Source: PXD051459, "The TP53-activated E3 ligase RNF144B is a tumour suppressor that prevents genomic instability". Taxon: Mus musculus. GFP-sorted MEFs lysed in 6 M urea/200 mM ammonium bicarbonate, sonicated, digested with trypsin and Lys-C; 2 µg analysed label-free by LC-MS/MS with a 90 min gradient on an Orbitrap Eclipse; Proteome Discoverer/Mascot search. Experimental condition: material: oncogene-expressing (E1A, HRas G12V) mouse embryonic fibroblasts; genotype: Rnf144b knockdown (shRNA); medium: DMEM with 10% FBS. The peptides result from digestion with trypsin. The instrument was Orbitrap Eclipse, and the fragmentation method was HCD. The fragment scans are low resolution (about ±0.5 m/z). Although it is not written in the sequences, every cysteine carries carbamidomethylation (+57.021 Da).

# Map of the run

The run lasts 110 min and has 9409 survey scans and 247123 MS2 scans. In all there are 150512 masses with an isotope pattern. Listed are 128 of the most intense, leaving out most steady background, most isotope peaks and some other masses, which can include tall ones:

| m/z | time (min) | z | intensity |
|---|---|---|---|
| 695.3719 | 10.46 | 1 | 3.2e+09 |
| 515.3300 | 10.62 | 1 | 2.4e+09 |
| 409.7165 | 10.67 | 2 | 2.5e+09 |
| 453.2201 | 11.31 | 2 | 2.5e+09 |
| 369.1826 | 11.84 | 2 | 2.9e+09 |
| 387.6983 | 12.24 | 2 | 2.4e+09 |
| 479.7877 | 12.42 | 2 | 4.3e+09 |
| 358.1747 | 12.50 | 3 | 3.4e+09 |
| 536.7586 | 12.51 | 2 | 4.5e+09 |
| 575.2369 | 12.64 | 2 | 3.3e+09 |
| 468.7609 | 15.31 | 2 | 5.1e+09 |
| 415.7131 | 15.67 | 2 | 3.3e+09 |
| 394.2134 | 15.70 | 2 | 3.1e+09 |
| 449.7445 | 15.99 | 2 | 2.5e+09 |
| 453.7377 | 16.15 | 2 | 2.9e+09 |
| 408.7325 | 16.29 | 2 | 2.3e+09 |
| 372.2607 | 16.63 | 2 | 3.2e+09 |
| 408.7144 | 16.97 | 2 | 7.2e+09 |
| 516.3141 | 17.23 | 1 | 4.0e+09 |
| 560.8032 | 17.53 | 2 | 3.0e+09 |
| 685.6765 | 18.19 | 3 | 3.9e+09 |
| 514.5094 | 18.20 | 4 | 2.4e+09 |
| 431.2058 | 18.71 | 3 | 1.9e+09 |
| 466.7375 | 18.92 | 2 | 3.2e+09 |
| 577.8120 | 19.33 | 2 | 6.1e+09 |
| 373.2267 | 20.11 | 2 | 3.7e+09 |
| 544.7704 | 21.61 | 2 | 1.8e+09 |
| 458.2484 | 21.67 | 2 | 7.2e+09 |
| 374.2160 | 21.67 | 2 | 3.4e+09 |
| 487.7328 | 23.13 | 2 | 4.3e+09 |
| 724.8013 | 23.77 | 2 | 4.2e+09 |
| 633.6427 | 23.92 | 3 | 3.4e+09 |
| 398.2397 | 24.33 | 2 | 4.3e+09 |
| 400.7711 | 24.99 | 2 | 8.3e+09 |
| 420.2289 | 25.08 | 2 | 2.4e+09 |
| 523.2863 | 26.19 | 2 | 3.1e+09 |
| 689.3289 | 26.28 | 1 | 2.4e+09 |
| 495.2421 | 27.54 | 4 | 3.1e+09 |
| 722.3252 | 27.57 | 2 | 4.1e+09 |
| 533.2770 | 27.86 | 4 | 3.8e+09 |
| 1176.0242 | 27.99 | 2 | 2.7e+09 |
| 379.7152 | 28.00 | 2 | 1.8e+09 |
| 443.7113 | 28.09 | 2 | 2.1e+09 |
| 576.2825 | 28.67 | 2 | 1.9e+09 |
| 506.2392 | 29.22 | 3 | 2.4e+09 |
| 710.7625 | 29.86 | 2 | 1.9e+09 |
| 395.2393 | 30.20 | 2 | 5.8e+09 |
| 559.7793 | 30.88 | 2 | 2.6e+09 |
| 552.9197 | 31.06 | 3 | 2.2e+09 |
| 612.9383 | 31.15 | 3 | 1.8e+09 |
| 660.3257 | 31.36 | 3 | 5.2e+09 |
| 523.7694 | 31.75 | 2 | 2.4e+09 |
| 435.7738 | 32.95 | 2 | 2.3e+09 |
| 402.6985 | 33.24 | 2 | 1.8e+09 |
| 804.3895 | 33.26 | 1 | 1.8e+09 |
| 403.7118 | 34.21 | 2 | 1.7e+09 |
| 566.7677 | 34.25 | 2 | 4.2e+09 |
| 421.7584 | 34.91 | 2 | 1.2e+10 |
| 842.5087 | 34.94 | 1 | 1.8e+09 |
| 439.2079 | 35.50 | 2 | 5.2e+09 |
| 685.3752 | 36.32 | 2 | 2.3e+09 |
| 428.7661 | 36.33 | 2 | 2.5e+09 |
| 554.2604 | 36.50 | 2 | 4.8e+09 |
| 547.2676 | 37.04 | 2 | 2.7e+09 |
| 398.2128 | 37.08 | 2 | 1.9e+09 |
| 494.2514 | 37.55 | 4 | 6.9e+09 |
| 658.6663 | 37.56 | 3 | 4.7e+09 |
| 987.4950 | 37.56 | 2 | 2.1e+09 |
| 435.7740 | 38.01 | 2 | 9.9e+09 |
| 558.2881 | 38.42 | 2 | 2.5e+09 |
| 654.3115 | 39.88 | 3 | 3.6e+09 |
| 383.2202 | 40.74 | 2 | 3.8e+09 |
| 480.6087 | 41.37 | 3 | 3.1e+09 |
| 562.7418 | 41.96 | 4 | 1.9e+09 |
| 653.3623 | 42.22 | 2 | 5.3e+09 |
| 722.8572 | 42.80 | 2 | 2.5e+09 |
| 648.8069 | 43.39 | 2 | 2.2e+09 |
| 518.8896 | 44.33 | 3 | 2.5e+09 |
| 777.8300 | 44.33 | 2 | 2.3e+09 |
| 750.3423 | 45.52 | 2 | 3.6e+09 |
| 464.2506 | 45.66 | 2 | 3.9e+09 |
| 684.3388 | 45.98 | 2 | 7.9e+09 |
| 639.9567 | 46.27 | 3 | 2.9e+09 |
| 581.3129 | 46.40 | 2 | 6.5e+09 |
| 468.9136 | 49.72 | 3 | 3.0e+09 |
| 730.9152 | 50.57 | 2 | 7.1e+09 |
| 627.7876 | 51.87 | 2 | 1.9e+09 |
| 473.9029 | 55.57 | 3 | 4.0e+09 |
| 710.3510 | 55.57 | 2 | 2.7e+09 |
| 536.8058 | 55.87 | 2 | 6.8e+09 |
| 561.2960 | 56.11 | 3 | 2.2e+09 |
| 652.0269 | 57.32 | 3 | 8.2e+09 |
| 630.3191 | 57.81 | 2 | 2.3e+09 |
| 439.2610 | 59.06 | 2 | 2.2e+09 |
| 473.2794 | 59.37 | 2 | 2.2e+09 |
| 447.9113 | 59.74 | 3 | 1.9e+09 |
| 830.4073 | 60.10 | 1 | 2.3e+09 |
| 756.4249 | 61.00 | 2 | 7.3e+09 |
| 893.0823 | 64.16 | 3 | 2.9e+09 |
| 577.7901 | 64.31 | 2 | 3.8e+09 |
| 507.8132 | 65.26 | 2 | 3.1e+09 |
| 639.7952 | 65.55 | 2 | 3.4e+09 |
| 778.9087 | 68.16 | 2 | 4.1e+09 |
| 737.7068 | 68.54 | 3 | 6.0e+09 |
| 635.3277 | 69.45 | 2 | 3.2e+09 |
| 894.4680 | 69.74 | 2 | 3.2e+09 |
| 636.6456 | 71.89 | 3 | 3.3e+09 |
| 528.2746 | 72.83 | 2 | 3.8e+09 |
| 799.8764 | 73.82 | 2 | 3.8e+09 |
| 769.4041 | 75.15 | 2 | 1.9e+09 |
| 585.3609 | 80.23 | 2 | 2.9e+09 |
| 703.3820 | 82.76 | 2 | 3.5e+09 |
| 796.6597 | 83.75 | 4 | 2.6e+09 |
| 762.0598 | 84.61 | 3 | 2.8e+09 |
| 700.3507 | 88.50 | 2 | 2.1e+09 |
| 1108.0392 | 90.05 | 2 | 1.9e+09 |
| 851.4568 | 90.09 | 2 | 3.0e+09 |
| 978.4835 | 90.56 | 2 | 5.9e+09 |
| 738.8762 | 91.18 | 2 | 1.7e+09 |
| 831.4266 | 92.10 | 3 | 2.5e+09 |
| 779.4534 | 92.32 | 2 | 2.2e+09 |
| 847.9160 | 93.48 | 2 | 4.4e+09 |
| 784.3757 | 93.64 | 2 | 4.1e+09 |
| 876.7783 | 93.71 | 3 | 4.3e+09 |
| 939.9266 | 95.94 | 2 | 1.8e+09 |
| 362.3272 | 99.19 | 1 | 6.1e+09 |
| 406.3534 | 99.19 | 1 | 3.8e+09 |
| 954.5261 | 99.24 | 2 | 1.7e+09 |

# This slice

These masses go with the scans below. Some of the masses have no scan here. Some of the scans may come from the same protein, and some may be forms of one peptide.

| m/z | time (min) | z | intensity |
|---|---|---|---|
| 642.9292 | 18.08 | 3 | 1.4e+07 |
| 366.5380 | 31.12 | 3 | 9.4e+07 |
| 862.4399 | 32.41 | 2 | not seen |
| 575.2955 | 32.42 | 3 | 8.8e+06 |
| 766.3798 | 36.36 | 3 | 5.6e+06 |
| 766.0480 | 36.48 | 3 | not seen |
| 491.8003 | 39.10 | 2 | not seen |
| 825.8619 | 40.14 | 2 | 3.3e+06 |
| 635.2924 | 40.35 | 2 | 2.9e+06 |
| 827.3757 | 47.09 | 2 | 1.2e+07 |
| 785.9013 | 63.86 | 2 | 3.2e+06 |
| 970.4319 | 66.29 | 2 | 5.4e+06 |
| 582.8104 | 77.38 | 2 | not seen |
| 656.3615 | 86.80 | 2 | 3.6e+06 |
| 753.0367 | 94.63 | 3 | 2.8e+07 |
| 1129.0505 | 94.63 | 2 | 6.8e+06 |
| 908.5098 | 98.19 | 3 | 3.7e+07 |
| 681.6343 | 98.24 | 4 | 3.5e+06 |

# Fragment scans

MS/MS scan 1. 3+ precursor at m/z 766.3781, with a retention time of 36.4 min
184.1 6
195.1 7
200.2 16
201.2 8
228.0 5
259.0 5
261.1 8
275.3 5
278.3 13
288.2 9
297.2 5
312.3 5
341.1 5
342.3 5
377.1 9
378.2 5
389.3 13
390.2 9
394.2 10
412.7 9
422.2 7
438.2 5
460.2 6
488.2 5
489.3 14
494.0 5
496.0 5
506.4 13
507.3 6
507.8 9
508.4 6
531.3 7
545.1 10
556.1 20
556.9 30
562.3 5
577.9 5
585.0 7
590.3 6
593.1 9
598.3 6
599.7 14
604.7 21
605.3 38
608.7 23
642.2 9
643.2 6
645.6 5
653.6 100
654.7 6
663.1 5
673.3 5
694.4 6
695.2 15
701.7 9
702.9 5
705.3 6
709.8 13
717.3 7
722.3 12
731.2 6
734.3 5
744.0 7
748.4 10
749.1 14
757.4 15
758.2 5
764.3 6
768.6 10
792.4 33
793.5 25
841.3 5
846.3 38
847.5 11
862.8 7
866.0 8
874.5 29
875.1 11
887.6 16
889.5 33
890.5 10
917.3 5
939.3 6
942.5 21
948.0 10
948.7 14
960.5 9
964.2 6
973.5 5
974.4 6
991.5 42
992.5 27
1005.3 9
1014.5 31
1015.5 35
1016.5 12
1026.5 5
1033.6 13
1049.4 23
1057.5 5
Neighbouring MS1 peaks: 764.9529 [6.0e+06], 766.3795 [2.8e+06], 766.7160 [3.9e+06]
Assigned peaks:
  278.3 y2 +MK
  1014.5 y9
  507.8 y9++
  604.7 y11++ +PP
  653.6 y12++ +P
  875.1 y16++
  200.2 b2 +AK
  297.2 b3 +P
  394.2 b4 +P
  605.3 b7 +PGG
  991.5 b10 +EQE
  261.1 y2-NH3
  488.2 y4-H2O
  489.3 y4-NH3
  531.3 b6-NH3
  973.5 b10-H2O
  846.3 y7 or y15++
  992.5 b10 isotope
Possible sequences:
* AKPPPGGEQEPPPPAPQDVEMK at M+1 (high)

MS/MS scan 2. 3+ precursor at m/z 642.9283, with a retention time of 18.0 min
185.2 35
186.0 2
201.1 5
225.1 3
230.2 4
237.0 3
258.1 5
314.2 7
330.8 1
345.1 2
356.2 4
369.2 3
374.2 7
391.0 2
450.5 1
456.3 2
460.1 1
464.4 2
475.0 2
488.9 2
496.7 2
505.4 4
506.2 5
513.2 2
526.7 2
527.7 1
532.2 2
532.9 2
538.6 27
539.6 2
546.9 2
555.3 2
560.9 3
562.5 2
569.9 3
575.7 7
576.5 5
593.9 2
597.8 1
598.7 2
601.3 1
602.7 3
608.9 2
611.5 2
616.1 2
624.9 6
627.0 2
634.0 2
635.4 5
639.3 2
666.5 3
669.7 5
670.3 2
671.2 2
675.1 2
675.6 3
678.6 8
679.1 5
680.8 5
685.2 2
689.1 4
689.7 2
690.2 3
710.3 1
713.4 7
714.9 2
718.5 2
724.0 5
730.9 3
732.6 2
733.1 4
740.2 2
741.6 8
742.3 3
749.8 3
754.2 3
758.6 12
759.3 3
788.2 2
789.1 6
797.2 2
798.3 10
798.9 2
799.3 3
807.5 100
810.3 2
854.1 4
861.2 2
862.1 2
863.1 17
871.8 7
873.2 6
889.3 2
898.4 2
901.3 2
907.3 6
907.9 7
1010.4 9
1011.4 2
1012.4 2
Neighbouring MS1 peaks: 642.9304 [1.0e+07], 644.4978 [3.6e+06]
Assigned peaks:
  374.2 y3 +HSM
  713.4 y6 +HTT
  1010.4 y8 +HC
  555.3 y9++ +V
  635.4 y10++ +C
  678.6 y11++ +S
  758.6 y12++ +C
  807.5 y13++ +P
  538.6 y13+++
  871.8 y14++ +E
  185.2 b2 +IA
  314.2 b3 +E
  356.2 y3-H2O
  798.3 y13-H2O++
  863.1 y14-H2O++
  1011.4 y8 isotope
Possible sequences:
* IAEPCSCVHCHTTHSM (very high)

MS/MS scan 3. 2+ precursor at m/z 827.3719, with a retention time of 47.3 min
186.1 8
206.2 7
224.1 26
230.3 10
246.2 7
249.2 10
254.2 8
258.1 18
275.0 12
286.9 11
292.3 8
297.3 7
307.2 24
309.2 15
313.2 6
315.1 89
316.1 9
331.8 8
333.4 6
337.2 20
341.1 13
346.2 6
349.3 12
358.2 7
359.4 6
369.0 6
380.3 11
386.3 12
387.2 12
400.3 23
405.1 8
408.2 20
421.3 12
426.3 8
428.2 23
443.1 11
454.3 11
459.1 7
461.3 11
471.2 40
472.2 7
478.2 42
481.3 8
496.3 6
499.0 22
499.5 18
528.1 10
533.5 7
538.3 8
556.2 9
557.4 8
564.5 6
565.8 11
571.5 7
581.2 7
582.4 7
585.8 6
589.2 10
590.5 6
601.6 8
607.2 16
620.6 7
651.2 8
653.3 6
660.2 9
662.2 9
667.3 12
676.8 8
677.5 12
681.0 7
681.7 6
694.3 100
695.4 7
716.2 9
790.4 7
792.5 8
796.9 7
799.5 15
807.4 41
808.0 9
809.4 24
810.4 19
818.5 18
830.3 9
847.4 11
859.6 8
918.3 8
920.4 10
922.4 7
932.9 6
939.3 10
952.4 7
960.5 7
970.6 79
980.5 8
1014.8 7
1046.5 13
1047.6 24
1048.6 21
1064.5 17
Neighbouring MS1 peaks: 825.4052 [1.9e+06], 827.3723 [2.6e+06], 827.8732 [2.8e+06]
Assigned peaks:
  307.2 y2 +CK
  421.3 y3 +N
  478.2 y4 +G
  607.2 y5 +E
  694.3 y6 +S
  807.4 y7 +L
  970.6 y8 +Y
  315.1 b3 +GPC
  428.2 b4 +L
  556.2 b6 +AG
  847.4 b8 +QY
  960.5 b9 +L
  1047.6 b10 +S
  461.3 y4-NH3
  952.4 y8-H2O
  481.3 b5-H2O
  538.3 b6-H2O
  667.3 b7-NH3
  830.3 b8-NH3
  400.3 a4
  471.2 a5
  818.5 prec-H2O++
  695.4 y6 isotope
Possible sequences:
* GPCLAGQYLSEGNCK (very high)

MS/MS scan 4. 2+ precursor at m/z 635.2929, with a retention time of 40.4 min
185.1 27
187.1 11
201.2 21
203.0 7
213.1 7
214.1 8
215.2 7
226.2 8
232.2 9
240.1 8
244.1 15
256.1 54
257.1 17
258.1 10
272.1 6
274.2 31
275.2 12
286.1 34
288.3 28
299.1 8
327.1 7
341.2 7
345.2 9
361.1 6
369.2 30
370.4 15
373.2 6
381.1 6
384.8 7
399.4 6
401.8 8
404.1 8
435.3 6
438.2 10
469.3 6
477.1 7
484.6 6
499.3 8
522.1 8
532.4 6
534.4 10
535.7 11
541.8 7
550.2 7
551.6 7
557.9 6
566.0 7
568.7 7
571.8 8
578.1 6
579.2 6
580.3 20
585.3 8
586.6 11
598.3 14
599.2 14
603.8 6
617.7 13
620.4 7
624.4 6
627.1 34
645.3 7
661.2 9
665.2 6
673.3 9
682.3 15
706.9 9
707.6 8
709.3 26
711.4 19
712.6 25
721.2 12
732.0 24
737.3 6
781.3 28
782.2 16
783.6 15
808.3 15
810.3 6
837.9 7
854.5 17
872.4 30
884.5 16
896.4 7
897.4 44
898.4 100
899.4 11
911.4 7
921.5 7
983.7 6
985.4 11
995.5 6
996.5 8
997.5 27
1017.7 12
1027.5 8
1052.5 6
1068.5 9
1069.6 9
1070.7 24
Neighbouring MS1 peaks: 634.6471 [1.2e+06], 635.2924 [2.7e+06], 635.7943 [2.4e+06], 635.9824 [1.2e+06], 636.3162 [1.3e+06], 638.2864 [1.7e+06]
Assigned peaks:
  438.2 y4
  598.3 y5 +C
  711.4 y6 +I
  897.4 y8 +N[Deamidated]A
  996.5 y9 +V
  534.4 y10++ +A
  203.0 b2 +DS
  274.2 b3 +A
  373.2 b4 +V
  995.5 b9
  1052.5 b10 +G
  201.2 y2-NH3
  580.3 y5-H2O
  185.1 b2-H2O
  256.1 b3-H2O
  345.2 a4
  627.1 prec-NH3++
Possible sequences:
* DSAVN[Deamidated]AICYGAK (high)

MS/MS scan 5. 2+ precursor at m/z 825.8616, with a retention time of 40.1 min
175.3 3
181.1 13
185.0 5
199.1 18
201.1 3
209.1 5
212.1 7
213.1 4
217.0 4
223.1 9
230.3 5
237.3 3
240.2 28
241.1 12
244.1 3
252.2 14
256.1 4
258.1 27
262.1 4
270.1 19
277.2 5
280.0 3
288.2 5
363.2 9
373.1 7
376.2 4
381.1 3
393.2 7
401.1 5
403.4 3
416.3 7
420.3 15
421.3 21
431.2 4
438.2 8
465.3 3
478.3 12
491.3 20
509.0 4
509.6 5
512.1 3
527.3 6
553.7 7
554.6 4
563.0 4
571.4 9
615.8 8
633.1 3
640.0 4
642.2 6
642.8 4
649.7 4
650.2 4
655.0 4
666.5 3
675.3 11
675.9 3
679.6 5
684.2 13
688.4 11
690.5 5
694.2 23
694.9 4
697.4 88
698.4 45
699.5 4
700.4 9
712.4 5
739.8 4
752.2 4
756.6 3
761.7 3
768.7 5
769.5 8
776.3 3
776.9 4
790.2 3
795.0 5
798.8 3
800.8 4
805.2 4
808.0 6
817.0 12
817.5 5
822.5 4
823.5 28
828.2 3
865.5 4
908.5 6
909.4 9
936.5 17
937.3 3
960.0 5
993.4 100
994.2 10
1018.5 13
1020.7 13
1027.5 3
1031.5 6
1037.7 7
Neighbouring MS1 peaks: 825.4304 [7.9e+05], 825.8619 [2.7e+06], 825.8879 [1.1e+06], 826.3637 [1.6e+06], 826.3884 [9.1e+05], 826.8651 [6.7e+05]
Assigned peaks:
  262.1 y2 +DK
  363.2 y3 +T
  478.3 y4 +D
  694.2 y6 +SE
  823.5 y7 +E
  936.5 y8 +L
  993.4 y9 +G
  697.4 y13++
  258.1 b2 +EQ
  527.3 b5 +PTA
  240.2 b2-H2O
  438.2 b4-H2O
  1027.5 b10-NH3
  817.0 prec-H2O++
  937.3 y8 isotope
  994.2 y9 isotope
Possible sequences:
* EQPTAMGLESEDTDK (very high)

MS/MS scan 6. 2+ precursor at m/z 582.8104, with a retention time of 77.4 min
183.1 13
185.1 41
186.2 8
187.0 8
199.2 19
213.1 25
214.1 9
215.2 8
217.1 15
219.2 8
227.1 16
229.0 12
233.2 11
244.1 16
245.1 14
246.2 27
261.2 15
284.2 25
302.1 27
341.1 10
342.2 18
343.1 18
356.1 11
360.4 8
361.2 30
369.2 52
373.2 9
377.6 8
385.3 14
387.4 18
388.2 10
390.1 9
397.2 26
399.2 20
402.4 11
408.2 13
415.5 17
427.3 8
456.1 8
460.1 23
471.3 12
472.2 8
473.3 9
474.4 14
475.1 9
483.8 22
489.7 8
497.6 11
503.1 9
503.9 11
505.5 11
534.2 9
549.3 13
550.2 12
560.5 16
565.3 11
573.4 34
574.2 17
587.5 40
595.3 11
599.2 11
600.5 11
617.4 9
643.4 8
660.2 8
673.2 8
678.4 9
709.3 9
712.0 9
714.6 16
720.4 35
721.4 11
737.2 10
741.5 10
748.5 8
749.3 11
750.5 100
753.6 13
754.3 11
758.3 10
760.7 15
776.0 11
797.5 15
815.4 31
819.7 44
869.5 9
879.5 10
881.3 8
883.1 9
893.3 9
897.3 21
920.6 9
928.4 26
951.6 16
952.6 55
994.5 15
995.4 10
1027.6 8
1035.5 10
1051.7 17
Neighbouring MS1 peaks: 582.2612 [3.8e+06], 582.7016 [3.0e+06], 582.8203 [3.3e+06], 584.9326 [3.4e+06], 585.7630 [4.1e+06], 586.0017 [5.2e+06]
Assigned peaks:
  246.2 y2 +AR
  361.2 y3 +D
  474.4 y4 +L
  1035.5 y10
  284.2 b3 +EGP
  341.1 b4 +G
  573.4 prec-H2O++
Possible sequences:
* EGPGRPPLDAR (high)

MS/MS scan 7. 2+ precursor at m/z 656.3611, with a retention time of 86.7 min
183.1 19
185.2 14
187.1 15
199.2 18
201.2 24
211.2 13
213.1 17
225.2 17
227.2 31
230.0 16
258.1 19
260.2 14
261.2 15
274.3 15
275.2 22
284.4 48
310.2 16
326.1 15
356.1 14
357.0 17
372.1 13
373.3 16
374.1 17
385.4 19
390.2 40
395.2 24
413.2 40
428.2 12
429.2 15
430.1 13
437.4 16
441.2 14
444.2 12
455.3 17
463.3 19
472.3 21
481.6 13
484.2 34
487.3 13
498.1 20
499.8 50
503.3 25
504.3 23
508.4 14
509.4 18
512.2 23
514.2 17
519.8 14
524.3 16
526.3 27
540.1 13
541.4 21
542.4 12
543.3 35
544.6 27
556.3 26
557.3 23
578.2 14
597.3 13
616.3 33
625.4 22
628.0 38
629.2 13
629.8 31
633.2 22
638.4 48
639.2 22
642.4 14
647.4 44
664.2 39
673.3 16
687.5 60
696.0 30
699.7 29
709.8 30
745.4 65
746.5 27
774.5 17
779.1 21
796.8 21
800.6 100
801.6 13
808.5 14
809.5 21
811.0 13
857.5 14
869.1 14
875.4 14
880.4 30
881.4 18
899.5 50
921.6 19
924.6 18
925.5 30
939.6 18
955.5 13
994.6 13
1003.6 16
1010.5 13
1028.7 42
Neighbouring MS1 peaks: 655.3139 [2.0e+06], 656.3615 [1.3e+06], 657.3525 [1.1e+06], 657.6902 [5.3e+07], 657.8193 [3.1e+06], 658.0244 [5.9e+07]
Assigned peaks:
  275.2 y2 +QK
  390.2 y3 +D
  503.3 y4 +I
  616.3 y5 +L
  687.5 y6 +A
  800.6 y7 +L
  899.5 y8 +V
  1028.7 y9 +E
  628.0 y11++ +PE
  284.4 b3 +GPE
  413.2 b4 +E
  512.2 b5 +V
  625.4 b6 +L
  809.5 b8 +AL
  395.2 b4-H2O
  647.4 prec-H2O++
  801.6 y7 isotope
Possible sequences:
* GPEEVLALIDQK (very high)

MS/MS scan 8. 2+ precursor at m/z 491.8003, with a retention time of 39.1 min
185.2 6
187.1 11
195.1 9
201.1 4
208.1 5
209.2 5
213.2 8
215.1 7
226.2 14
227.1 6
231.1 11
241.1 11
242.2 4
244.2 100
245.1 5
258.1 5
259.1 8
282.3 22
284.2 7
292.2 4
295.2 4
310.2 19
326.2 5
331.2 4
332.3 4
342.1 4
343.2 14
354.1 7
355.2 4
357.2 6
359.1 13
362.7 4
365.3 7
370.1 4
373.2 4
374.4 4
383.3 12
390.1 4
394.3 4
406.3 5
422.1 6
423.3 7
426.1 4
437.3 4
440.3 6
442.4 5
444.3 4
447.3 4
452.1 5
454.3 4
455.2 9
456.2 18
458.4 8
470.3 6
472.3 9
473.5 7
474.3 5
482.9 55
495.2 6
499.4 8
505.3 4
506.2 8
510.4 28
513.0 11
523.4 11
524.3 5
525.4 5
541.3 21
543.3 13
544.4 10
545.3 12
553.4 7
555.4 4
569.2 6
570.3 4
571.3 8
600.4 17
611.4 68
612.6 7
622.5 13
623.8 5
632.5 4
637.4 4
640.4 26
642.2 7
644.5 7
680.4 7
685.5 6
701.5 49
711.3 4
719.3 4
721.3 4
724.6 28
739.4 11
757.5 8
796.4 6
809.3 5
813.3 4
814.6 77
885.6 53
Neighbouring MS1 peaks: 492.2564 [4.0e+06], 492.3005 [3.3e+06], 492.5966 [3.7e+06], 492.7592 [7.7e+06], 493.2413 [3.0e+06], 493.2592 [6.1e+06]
Assigned peaks:
  244.2 y2 +PK
  343.2 y3 +V
  442.4 y4 +V
  600.4 y6 +SA
  701.5 y7 +T
  814.6 y8 +L
  885.6 y9 +A
  282.3 b3 +PAL
  383.3 b4 +T
  470.3 b5 +S
  541.3 b6 +A
  640.4 b7 +V
  739.4 b8 +V
  226.2 y2-H2O
  326.2 y3-NH3
  365.3 b4-H2O
  523.4 b6-H2O
  622.5 b7-H2O
  482.9 prec-H2O++
  524.3 b6-H2O isotope
Possible sequences:
* PALTSAVVPK (very high)

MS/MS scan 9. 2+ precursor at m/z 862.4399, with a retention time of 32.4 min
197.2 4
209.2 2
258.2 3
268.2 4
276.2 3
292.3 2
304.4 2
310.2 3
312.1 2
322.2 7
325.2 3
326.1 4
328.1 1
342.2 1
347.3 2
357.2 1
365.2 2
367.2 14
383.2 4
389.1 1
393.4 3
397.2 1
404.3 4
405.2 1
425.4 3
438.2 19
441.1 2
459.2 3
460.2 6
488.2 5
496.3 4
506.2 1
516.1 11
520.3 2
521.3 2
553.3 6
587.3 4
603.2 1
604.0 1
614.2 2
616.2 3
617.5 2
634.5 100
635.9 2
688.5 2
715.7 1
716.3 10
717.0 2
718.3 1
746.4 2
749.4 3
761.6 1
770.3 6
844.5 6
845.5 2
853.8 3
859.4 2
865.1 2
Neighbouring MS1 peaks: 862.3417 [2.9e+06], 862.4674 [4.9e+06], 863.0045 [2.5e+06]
Assigned peaks:
  459.2 y4
  770.3 y14++
  322.2 b3 +ALH
  393.4 b4 +A
  521.3 b5 +Q
Possible sequences:
* ALHAQSQELESAVGQR (high)

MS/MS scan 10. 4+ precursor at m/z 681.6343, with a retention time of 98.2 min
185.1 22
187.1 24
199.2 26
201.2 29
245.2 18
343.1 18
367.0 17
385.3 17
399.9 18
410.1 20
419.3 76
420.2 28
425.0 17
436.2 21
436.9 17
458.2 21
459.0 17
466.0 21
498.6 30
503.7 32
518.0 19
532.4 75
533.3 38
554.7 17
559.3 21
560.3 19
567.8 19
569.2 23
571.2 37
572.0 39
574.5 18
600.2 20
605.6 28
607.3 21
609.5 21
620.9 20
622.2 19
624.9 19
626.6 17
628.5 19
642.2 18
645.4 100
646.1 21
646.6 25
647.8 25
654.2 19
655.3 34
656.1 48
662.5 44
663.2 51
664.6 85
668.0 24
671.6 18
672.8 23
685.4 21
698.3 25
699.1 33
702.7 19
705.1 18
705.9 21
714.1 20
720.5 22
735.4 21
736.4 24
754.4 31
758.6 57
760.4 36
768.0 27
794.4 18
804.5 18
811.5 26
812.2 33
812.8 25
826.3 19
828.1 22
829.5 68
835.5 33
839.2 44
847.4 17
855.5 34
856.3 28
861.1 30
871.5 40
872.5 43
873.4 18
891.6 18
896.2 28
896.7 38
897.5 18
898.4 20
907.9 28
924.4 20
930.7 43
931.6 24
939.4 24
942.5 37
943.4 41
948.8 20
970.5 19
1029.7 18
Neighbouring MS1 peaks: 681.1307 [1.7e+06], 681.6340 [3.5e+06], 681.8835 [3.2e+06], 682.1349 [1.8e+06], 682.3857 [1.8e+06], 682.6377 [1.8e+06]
Assigned peaks:
  419.3 y3 +PFR
  532.4 y4 +L
  645.4 y5 +L
  758.6 y6 +L
  829.5 y7 +A
  930.7 y8 +T
  1029.7 y9 +V
  891.6 y17++
  871.5 b8
  942.5 b9 +A
  663.2 b13++
  720.5 b14++ +D
  811.5 y7-H2O
  924.4 b9-H2O
  420.2 y3 isotope
  931.6 y8 isotope
Possible sequences:
* LHTYLAGDAPTLADLAAVTALLLPFR (very high)

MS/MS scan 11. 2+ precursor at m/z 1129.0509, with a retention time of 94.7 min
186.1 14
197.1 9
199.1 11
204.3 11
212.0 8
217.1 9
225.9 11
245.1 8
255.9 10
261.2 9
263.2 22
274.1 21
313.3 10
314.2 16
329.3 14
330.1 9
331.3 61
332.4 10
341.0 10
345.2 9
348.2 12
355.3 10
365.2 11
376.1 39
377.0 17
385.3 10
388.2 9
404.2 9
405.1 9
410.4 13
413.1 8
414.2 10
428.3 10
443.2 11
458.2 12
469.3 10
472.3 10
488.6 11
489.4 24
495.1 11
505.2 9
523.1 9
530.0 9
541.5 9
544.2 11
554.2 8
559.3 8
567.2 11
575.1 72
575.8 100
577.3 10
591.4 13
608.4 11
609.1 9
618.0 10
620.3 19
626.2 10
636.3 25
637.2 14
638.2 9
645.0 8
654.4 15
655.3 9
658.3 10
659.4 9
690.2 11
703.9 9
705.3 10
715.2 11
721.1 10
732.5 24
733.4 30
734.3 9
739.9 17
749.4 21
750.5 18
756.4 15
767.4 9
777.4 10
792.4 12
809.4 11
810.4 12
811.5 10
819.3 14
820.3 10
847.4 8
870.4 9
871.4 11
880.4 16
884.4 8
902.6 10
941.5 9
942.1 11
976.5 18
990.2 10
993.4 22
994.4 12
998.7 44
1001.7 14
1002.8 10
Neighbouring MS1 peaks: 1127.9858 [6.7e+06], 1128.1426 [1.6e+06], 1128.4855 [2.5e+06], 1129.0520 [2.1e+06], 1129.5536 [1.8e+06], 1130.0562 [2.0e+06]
Assigned peaks:
  331.3 y2 +RR
  809.4 y6
  575.1 y9++ +PQD
  263.2 b2 +FD
  376.1 b3 +L
  489.4 b4 +I
  636.3 b5 +F
  749.4 b6 +L
  880.4 b7 +M
  993.4 b8 +L
  245.1 b2-H2O
  348.2 a3
  608.4 a5
  994.4 b8 isotope
Possible sequences:
* FDLIFLMLDPQDEAYDRR (very high)

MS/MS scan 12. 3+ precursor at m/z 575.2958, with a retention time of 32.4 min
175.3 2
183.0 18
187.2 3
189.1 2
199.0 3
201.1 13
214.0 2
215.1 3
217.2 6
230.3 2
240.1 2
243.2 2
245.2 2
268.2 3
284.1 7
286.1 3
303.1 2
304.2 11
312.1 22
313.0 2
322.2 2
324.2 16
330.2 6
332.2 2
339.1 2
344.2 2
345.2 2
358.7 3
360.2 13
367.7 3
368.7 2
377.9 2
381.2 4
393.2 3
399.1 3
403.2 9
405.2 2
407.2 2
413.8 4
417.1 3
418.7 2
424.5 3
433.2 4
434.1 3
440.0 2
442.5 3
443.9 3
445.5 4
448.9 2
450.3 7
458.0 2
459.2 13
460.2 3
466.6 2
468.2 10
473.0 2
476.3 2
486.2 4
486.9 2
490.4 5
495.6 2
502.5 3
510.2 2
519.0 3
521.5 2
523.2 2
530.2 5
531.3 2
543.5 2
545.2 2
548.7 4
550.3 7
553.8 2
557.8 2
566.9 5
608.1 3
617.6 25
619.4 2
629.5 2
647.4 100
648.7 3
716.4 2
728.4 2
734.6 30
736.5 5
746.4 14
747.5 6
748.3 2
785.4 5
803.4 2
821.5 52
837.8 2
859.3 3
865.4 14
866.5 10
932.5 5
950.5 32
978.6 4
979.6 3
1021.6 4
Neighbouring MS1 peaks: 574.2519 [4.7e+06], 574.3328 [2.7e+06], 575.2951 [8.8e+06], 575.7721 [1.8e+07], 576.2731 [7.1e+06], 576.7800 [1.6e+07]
Assigned peaks:
  360.2 y3 +GQR
  459.2 y4 +V
  530.2 y5 +A
  746.4 y7 +ES
  393.2 b4
  736.5 b7 +QSQ
  865.4 b8 +E
  978.6 b9 +L
  728.4 y7-H2O
  304.2 b3-H2O
  460.2 y4 isotope
  747.5 y7 isotope
  866.5 b8 isotope
  979.6 b9 isotope
Possible sequences:
* ALHAQSQELESAVGQR (very high)

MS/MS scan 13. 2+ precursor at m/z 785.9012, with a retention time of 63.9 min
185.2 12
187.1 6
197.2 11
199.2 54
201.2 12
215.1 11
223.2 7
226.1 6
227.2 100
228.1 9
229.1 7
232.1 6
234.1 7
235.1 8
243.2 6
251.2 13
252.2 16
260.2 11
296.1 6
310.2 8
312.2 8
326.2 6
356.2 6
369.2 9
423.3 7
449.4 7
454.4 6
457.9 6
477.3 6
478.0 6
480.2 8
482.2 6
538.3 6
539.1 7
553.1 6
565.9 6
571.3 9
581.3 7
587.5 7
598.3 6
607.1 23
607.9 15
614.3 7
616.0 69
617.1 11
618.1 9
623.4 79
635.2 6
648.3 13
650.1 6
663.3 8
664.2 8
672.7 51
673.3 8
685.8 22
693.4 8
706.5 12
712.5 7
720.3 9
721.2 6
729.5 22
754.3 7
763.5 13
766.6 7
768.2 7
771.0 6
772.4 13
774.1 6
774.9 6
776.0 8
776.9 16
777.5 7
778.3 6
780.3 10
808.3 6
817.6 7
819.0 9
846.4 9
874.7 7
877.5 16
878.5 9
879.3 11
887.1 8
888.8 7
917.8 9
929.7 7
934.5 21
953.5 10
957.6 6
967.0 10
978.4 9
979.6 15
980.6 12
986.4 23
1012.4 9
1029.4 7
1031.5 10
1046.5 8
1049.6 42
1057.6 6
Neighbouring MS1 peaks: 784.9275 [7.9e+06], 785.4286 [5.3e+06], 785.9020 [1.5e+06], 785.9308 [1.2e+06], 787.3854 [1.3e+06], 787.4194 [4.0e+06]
Assigned peaks:
  260.2 y2 +LK
  648.3 y6
  763.5 y7 +D
  877.5 y8 +N
  934.5 y9 +G
  1049.6 y10 +N[Deamidated]
  623.4 y12++ +PV
  672.7 y13++ +V
  729.5 y14++ +L
  227.2 b2 +LL
  326.2 b3 +V
  423.3 b4 +P
  243.2 y2-NH3
  1031.5 y10-H2O
  199.2 a2
  776.9 prec-H2O++
  878.5 y8 isotope
Possible sequences:
* LLVPVN[Deamidated]GNDSADDLK (very high)

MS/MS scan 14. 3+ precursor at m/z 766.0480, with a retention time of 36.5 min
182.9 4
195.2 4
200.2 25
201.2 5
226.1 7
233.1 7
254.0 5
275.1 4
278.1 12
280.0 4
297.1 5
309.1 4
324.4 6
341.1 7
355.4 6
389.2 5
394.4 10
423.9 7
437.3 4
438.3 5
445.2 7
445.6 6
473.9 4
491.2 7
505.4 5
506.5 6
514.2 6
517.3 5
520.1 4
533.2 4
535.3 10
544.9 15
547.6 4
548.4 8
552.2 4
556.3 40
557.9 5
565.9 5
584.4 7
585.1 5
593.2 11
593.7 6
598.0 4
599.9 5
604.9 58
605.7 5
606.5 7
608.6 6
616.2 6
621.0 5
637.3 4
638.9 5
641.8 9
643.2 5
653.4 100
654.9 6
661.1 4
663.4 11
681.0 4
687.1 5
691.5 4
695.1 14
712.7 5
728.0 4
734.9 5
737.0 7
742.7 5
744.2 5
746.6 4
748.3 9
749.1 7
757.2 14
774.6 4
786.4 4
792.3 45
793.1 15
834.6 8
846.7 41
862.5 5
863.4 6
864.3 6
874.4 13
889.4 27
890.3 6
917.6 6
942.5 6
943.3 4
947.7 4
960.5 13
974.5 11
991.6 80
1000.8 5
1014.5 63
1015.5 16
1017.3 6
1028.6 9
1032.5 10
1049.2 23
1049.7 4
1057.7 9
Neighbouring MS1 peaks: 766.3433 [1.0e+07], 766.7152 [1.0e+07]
Assigned peaks:
  278.1 y2 +MK
  917.6 y8
  1014.5 y9 +P
  556.3 y10++ +P
  604.9 y11++ +P
  653.4 y12++ +P
  1049.2 y20++
  200.2 b2 +AK
  297.1 b3 +P
  394.4 b4 +P
  548.4 b6 +PG
  862.5 b9 +GEQ
  991.6 b10 +E
  544.9 b11++ +P
  593.2 b12++ +P
  641.8 b13++ +P
  974.5 b10-NH3
  846.7 y15++ or y7
  1015.5 y9 isotope
Possible sequences:
* AKPPPGGEQEPPPPAPQDVEMK (very high)

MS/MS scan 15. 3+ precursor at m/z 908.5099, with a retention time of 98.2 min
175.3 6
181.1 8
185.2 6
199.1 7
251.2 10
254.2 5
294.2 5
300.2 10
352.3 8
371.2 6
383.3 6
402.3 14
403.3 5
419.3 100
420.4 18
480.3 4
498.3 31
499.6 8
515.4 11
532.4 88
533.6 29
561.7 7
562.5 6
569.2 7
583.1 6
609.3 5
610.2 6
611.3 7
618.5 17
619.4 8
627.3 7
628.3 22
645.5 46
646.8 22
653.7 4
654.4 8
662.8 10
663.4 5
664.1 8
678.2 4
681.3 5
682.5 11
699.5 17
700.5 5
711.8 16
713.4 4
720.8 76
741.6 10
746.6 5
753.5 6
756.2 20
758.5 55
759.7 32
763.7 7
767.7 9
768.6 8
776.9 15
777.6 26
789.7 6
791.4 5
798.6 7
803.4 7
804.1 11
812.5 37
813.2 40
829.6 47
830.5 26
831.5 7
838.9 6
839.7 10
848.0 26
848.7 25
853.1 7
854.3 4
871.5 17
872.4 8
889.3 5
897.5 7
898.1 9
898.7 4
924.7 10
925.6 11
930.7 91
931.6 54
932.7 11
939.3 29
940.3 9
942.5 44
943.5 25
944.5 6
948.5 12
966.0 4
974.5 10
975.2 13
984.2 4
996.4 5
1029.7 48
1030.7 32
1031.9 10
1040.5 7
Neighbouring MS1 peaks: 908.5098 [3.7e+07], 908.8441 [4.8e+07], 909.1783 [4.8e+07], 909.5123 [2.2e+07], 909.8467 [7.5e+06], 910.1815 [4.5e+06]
Same neutral mass as scan 10, in a different charge state and at about the same time. Recurring here: that scan's b14++, y3, y4, y5, y6, y7, y8 and y9.
Assigned peaks:
  175.3 y1 +R
  419.3 y3 +PF
  532.4 y4 +L
  645.5 y5 +L
  758.5 y6 +L
  829.6 y7 +A
  930.7 y8 +T
  1029.7 y9 +V
  251.2 b2 +LH
  352.3 b3 +T
  628.3 b5 +YL
  699.5 b6 +A
  871.5 b8 +GD
  942.5 b9 +A
  662.8 b13++
  720.8 b14++ +D
  776.9 b15++ +L
  812.5 b16++ +A
  848.0 b17++ +A
  897.5 b18++ +V
  402.3 y3-NH3
  403.3 y3-NH3 isotope
  420.4 y3 isotope
  533.6 y4 isotope
  759.7 y6 isotope
  830.5 y7 isotope
  872.4 b8 isotope
  931.6 y8 isotope
  943.5 b9 isotope
  1030.7 y9 isotope
Possible sequences:
* LHTYLAGDAPTLADLAAVTALLLPFR (very high)

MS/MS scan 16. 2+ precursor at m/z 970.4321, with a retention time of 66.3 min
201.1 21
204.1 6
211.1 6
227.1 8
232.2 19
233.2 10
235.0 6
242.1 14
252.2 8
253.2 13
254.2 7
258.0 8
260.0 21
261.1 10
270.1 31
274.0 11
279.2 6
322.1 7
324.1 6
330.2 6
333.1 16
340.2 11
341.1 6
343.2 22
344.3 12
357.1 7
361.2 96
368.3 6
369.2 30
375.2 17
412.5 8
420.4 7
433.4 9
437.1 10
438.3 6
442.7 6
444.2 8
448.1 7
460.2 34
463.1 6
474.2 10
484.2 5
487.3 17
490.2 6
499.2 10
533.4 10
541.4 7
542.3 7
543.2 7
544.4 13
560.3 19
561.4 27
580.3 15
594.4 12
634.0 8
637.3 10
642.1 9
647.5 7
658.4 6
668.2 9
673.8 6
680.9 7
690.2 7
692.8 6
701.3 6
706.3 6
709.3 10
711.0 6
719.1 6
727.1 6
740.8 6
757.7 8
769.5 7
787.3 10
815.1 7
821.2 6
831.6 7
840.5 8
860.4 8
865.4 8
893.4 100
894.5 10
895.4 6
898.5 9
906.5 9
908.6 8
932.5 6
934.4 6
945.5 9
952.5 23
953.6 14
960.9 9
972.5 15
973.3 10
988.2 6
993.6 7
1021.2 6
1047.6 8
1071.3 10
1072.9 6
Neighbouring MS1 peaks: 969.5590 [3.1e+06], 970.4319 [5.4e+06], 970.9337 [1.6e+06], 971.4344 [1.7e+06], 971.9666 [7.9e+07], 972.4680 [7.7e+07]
Assigned peaks:
  580.3 y4
  709.3 y5 +E
  893.4 y7 +PS
  560.3 y9++ +PE
  201.1 b2 +SL
  361.2 b3 +C
  460.2 b4 +V
  561.4 b5 +T
  658.4 b6 +P
  1047.6 b9 +YPE
  343.2 b3-H2O
  333.1 a3 or y2
  894.5 y7 isotope
Possible sequences:
* SLCVTPYPEPSECSWK (very high)

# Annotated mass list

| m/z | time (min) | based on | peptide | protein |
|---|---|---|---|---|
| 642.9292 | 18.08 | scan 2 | IAEPCSCVHCHTTHSM | Mcm4 |
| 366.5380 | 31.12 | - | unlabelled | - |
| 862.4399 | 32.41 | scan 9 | ALHAQSQELESAVGQR | Haus5 |
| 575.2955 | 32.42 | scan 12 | ALHAQSQELESAVGQR | Haus5 |
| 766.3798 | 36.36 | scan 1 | AKPPPGGEQEPPPPAPQDVEMK at M+1 | Psmd3 |
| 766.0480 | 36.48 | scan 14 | AKPPPGGEQEPPPPAPQDVEMK | Psmd3 |
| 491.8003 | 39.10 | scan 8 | PALTSAVVPK | Dido1 |
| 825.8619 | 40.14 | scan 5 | EQPTAMGLESEDTDK | Dcp1a |
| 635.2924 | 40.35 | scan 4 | DSAVN[Deamidated]AICYGAK | Dkc1 |
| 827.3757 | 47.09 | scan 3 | GPCLAGQYLSEGNCK | Tnfrsf10b |
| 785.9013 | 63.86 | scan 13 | LLVPVN[Deamidated]GNDSADDLK | Tnfrsf10b |
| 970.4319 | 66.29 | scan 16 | SLCVTPYPEPSECSWK | Vars1 |
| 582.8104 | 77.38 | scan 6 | EGPGRPPLDAR | Scaf8 |
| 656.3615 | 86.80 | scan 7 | GPEEVLALIDQK | Haus5 |
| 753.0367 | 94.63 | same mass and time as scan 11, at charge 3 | FDLIFLMLDPQDEAYDRR | Mcm4 |
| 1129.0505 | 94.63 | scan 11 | FDLIFLMLDPQDEAYDRR | Mcm4 |
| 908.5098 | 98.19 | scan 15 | LHTYLAGDAPTLADLAAVTALLLPFR | Vars1 |
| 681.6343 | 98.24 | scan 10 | LHTYLAGDAPTLADLAAVTALLLPFR | Vars1 |

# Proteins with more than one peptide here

- Scans 2 and 11: 2 peptides of DNA replication licensing factor MCM4 (Mcm4, P49717). These scans cover residues 321-336 and 643-660 of its 862 residues.
- Scans 3 and 13: 2 peptides of Tumor necrosis factor receptor superfamily member 10B (Tnfrsf10b, Q9QZM4). These scans cover residues 72-86 and 259-273 of its 381 residues.
- Scans 7, 9 and 12: 2 peptides of HAUS augmin-like complex subunit 5 (Haus5, Q9D786). These scans cover residues 357-372 and 417-428 of its 619 residues.
- Scans 10, 15 and 16: 2 peptides of Valine--tRNA ligase (Vars1, Q9Z1Q9). These scans cover residues 148-173 and 1084-1099 of its 1263 residues.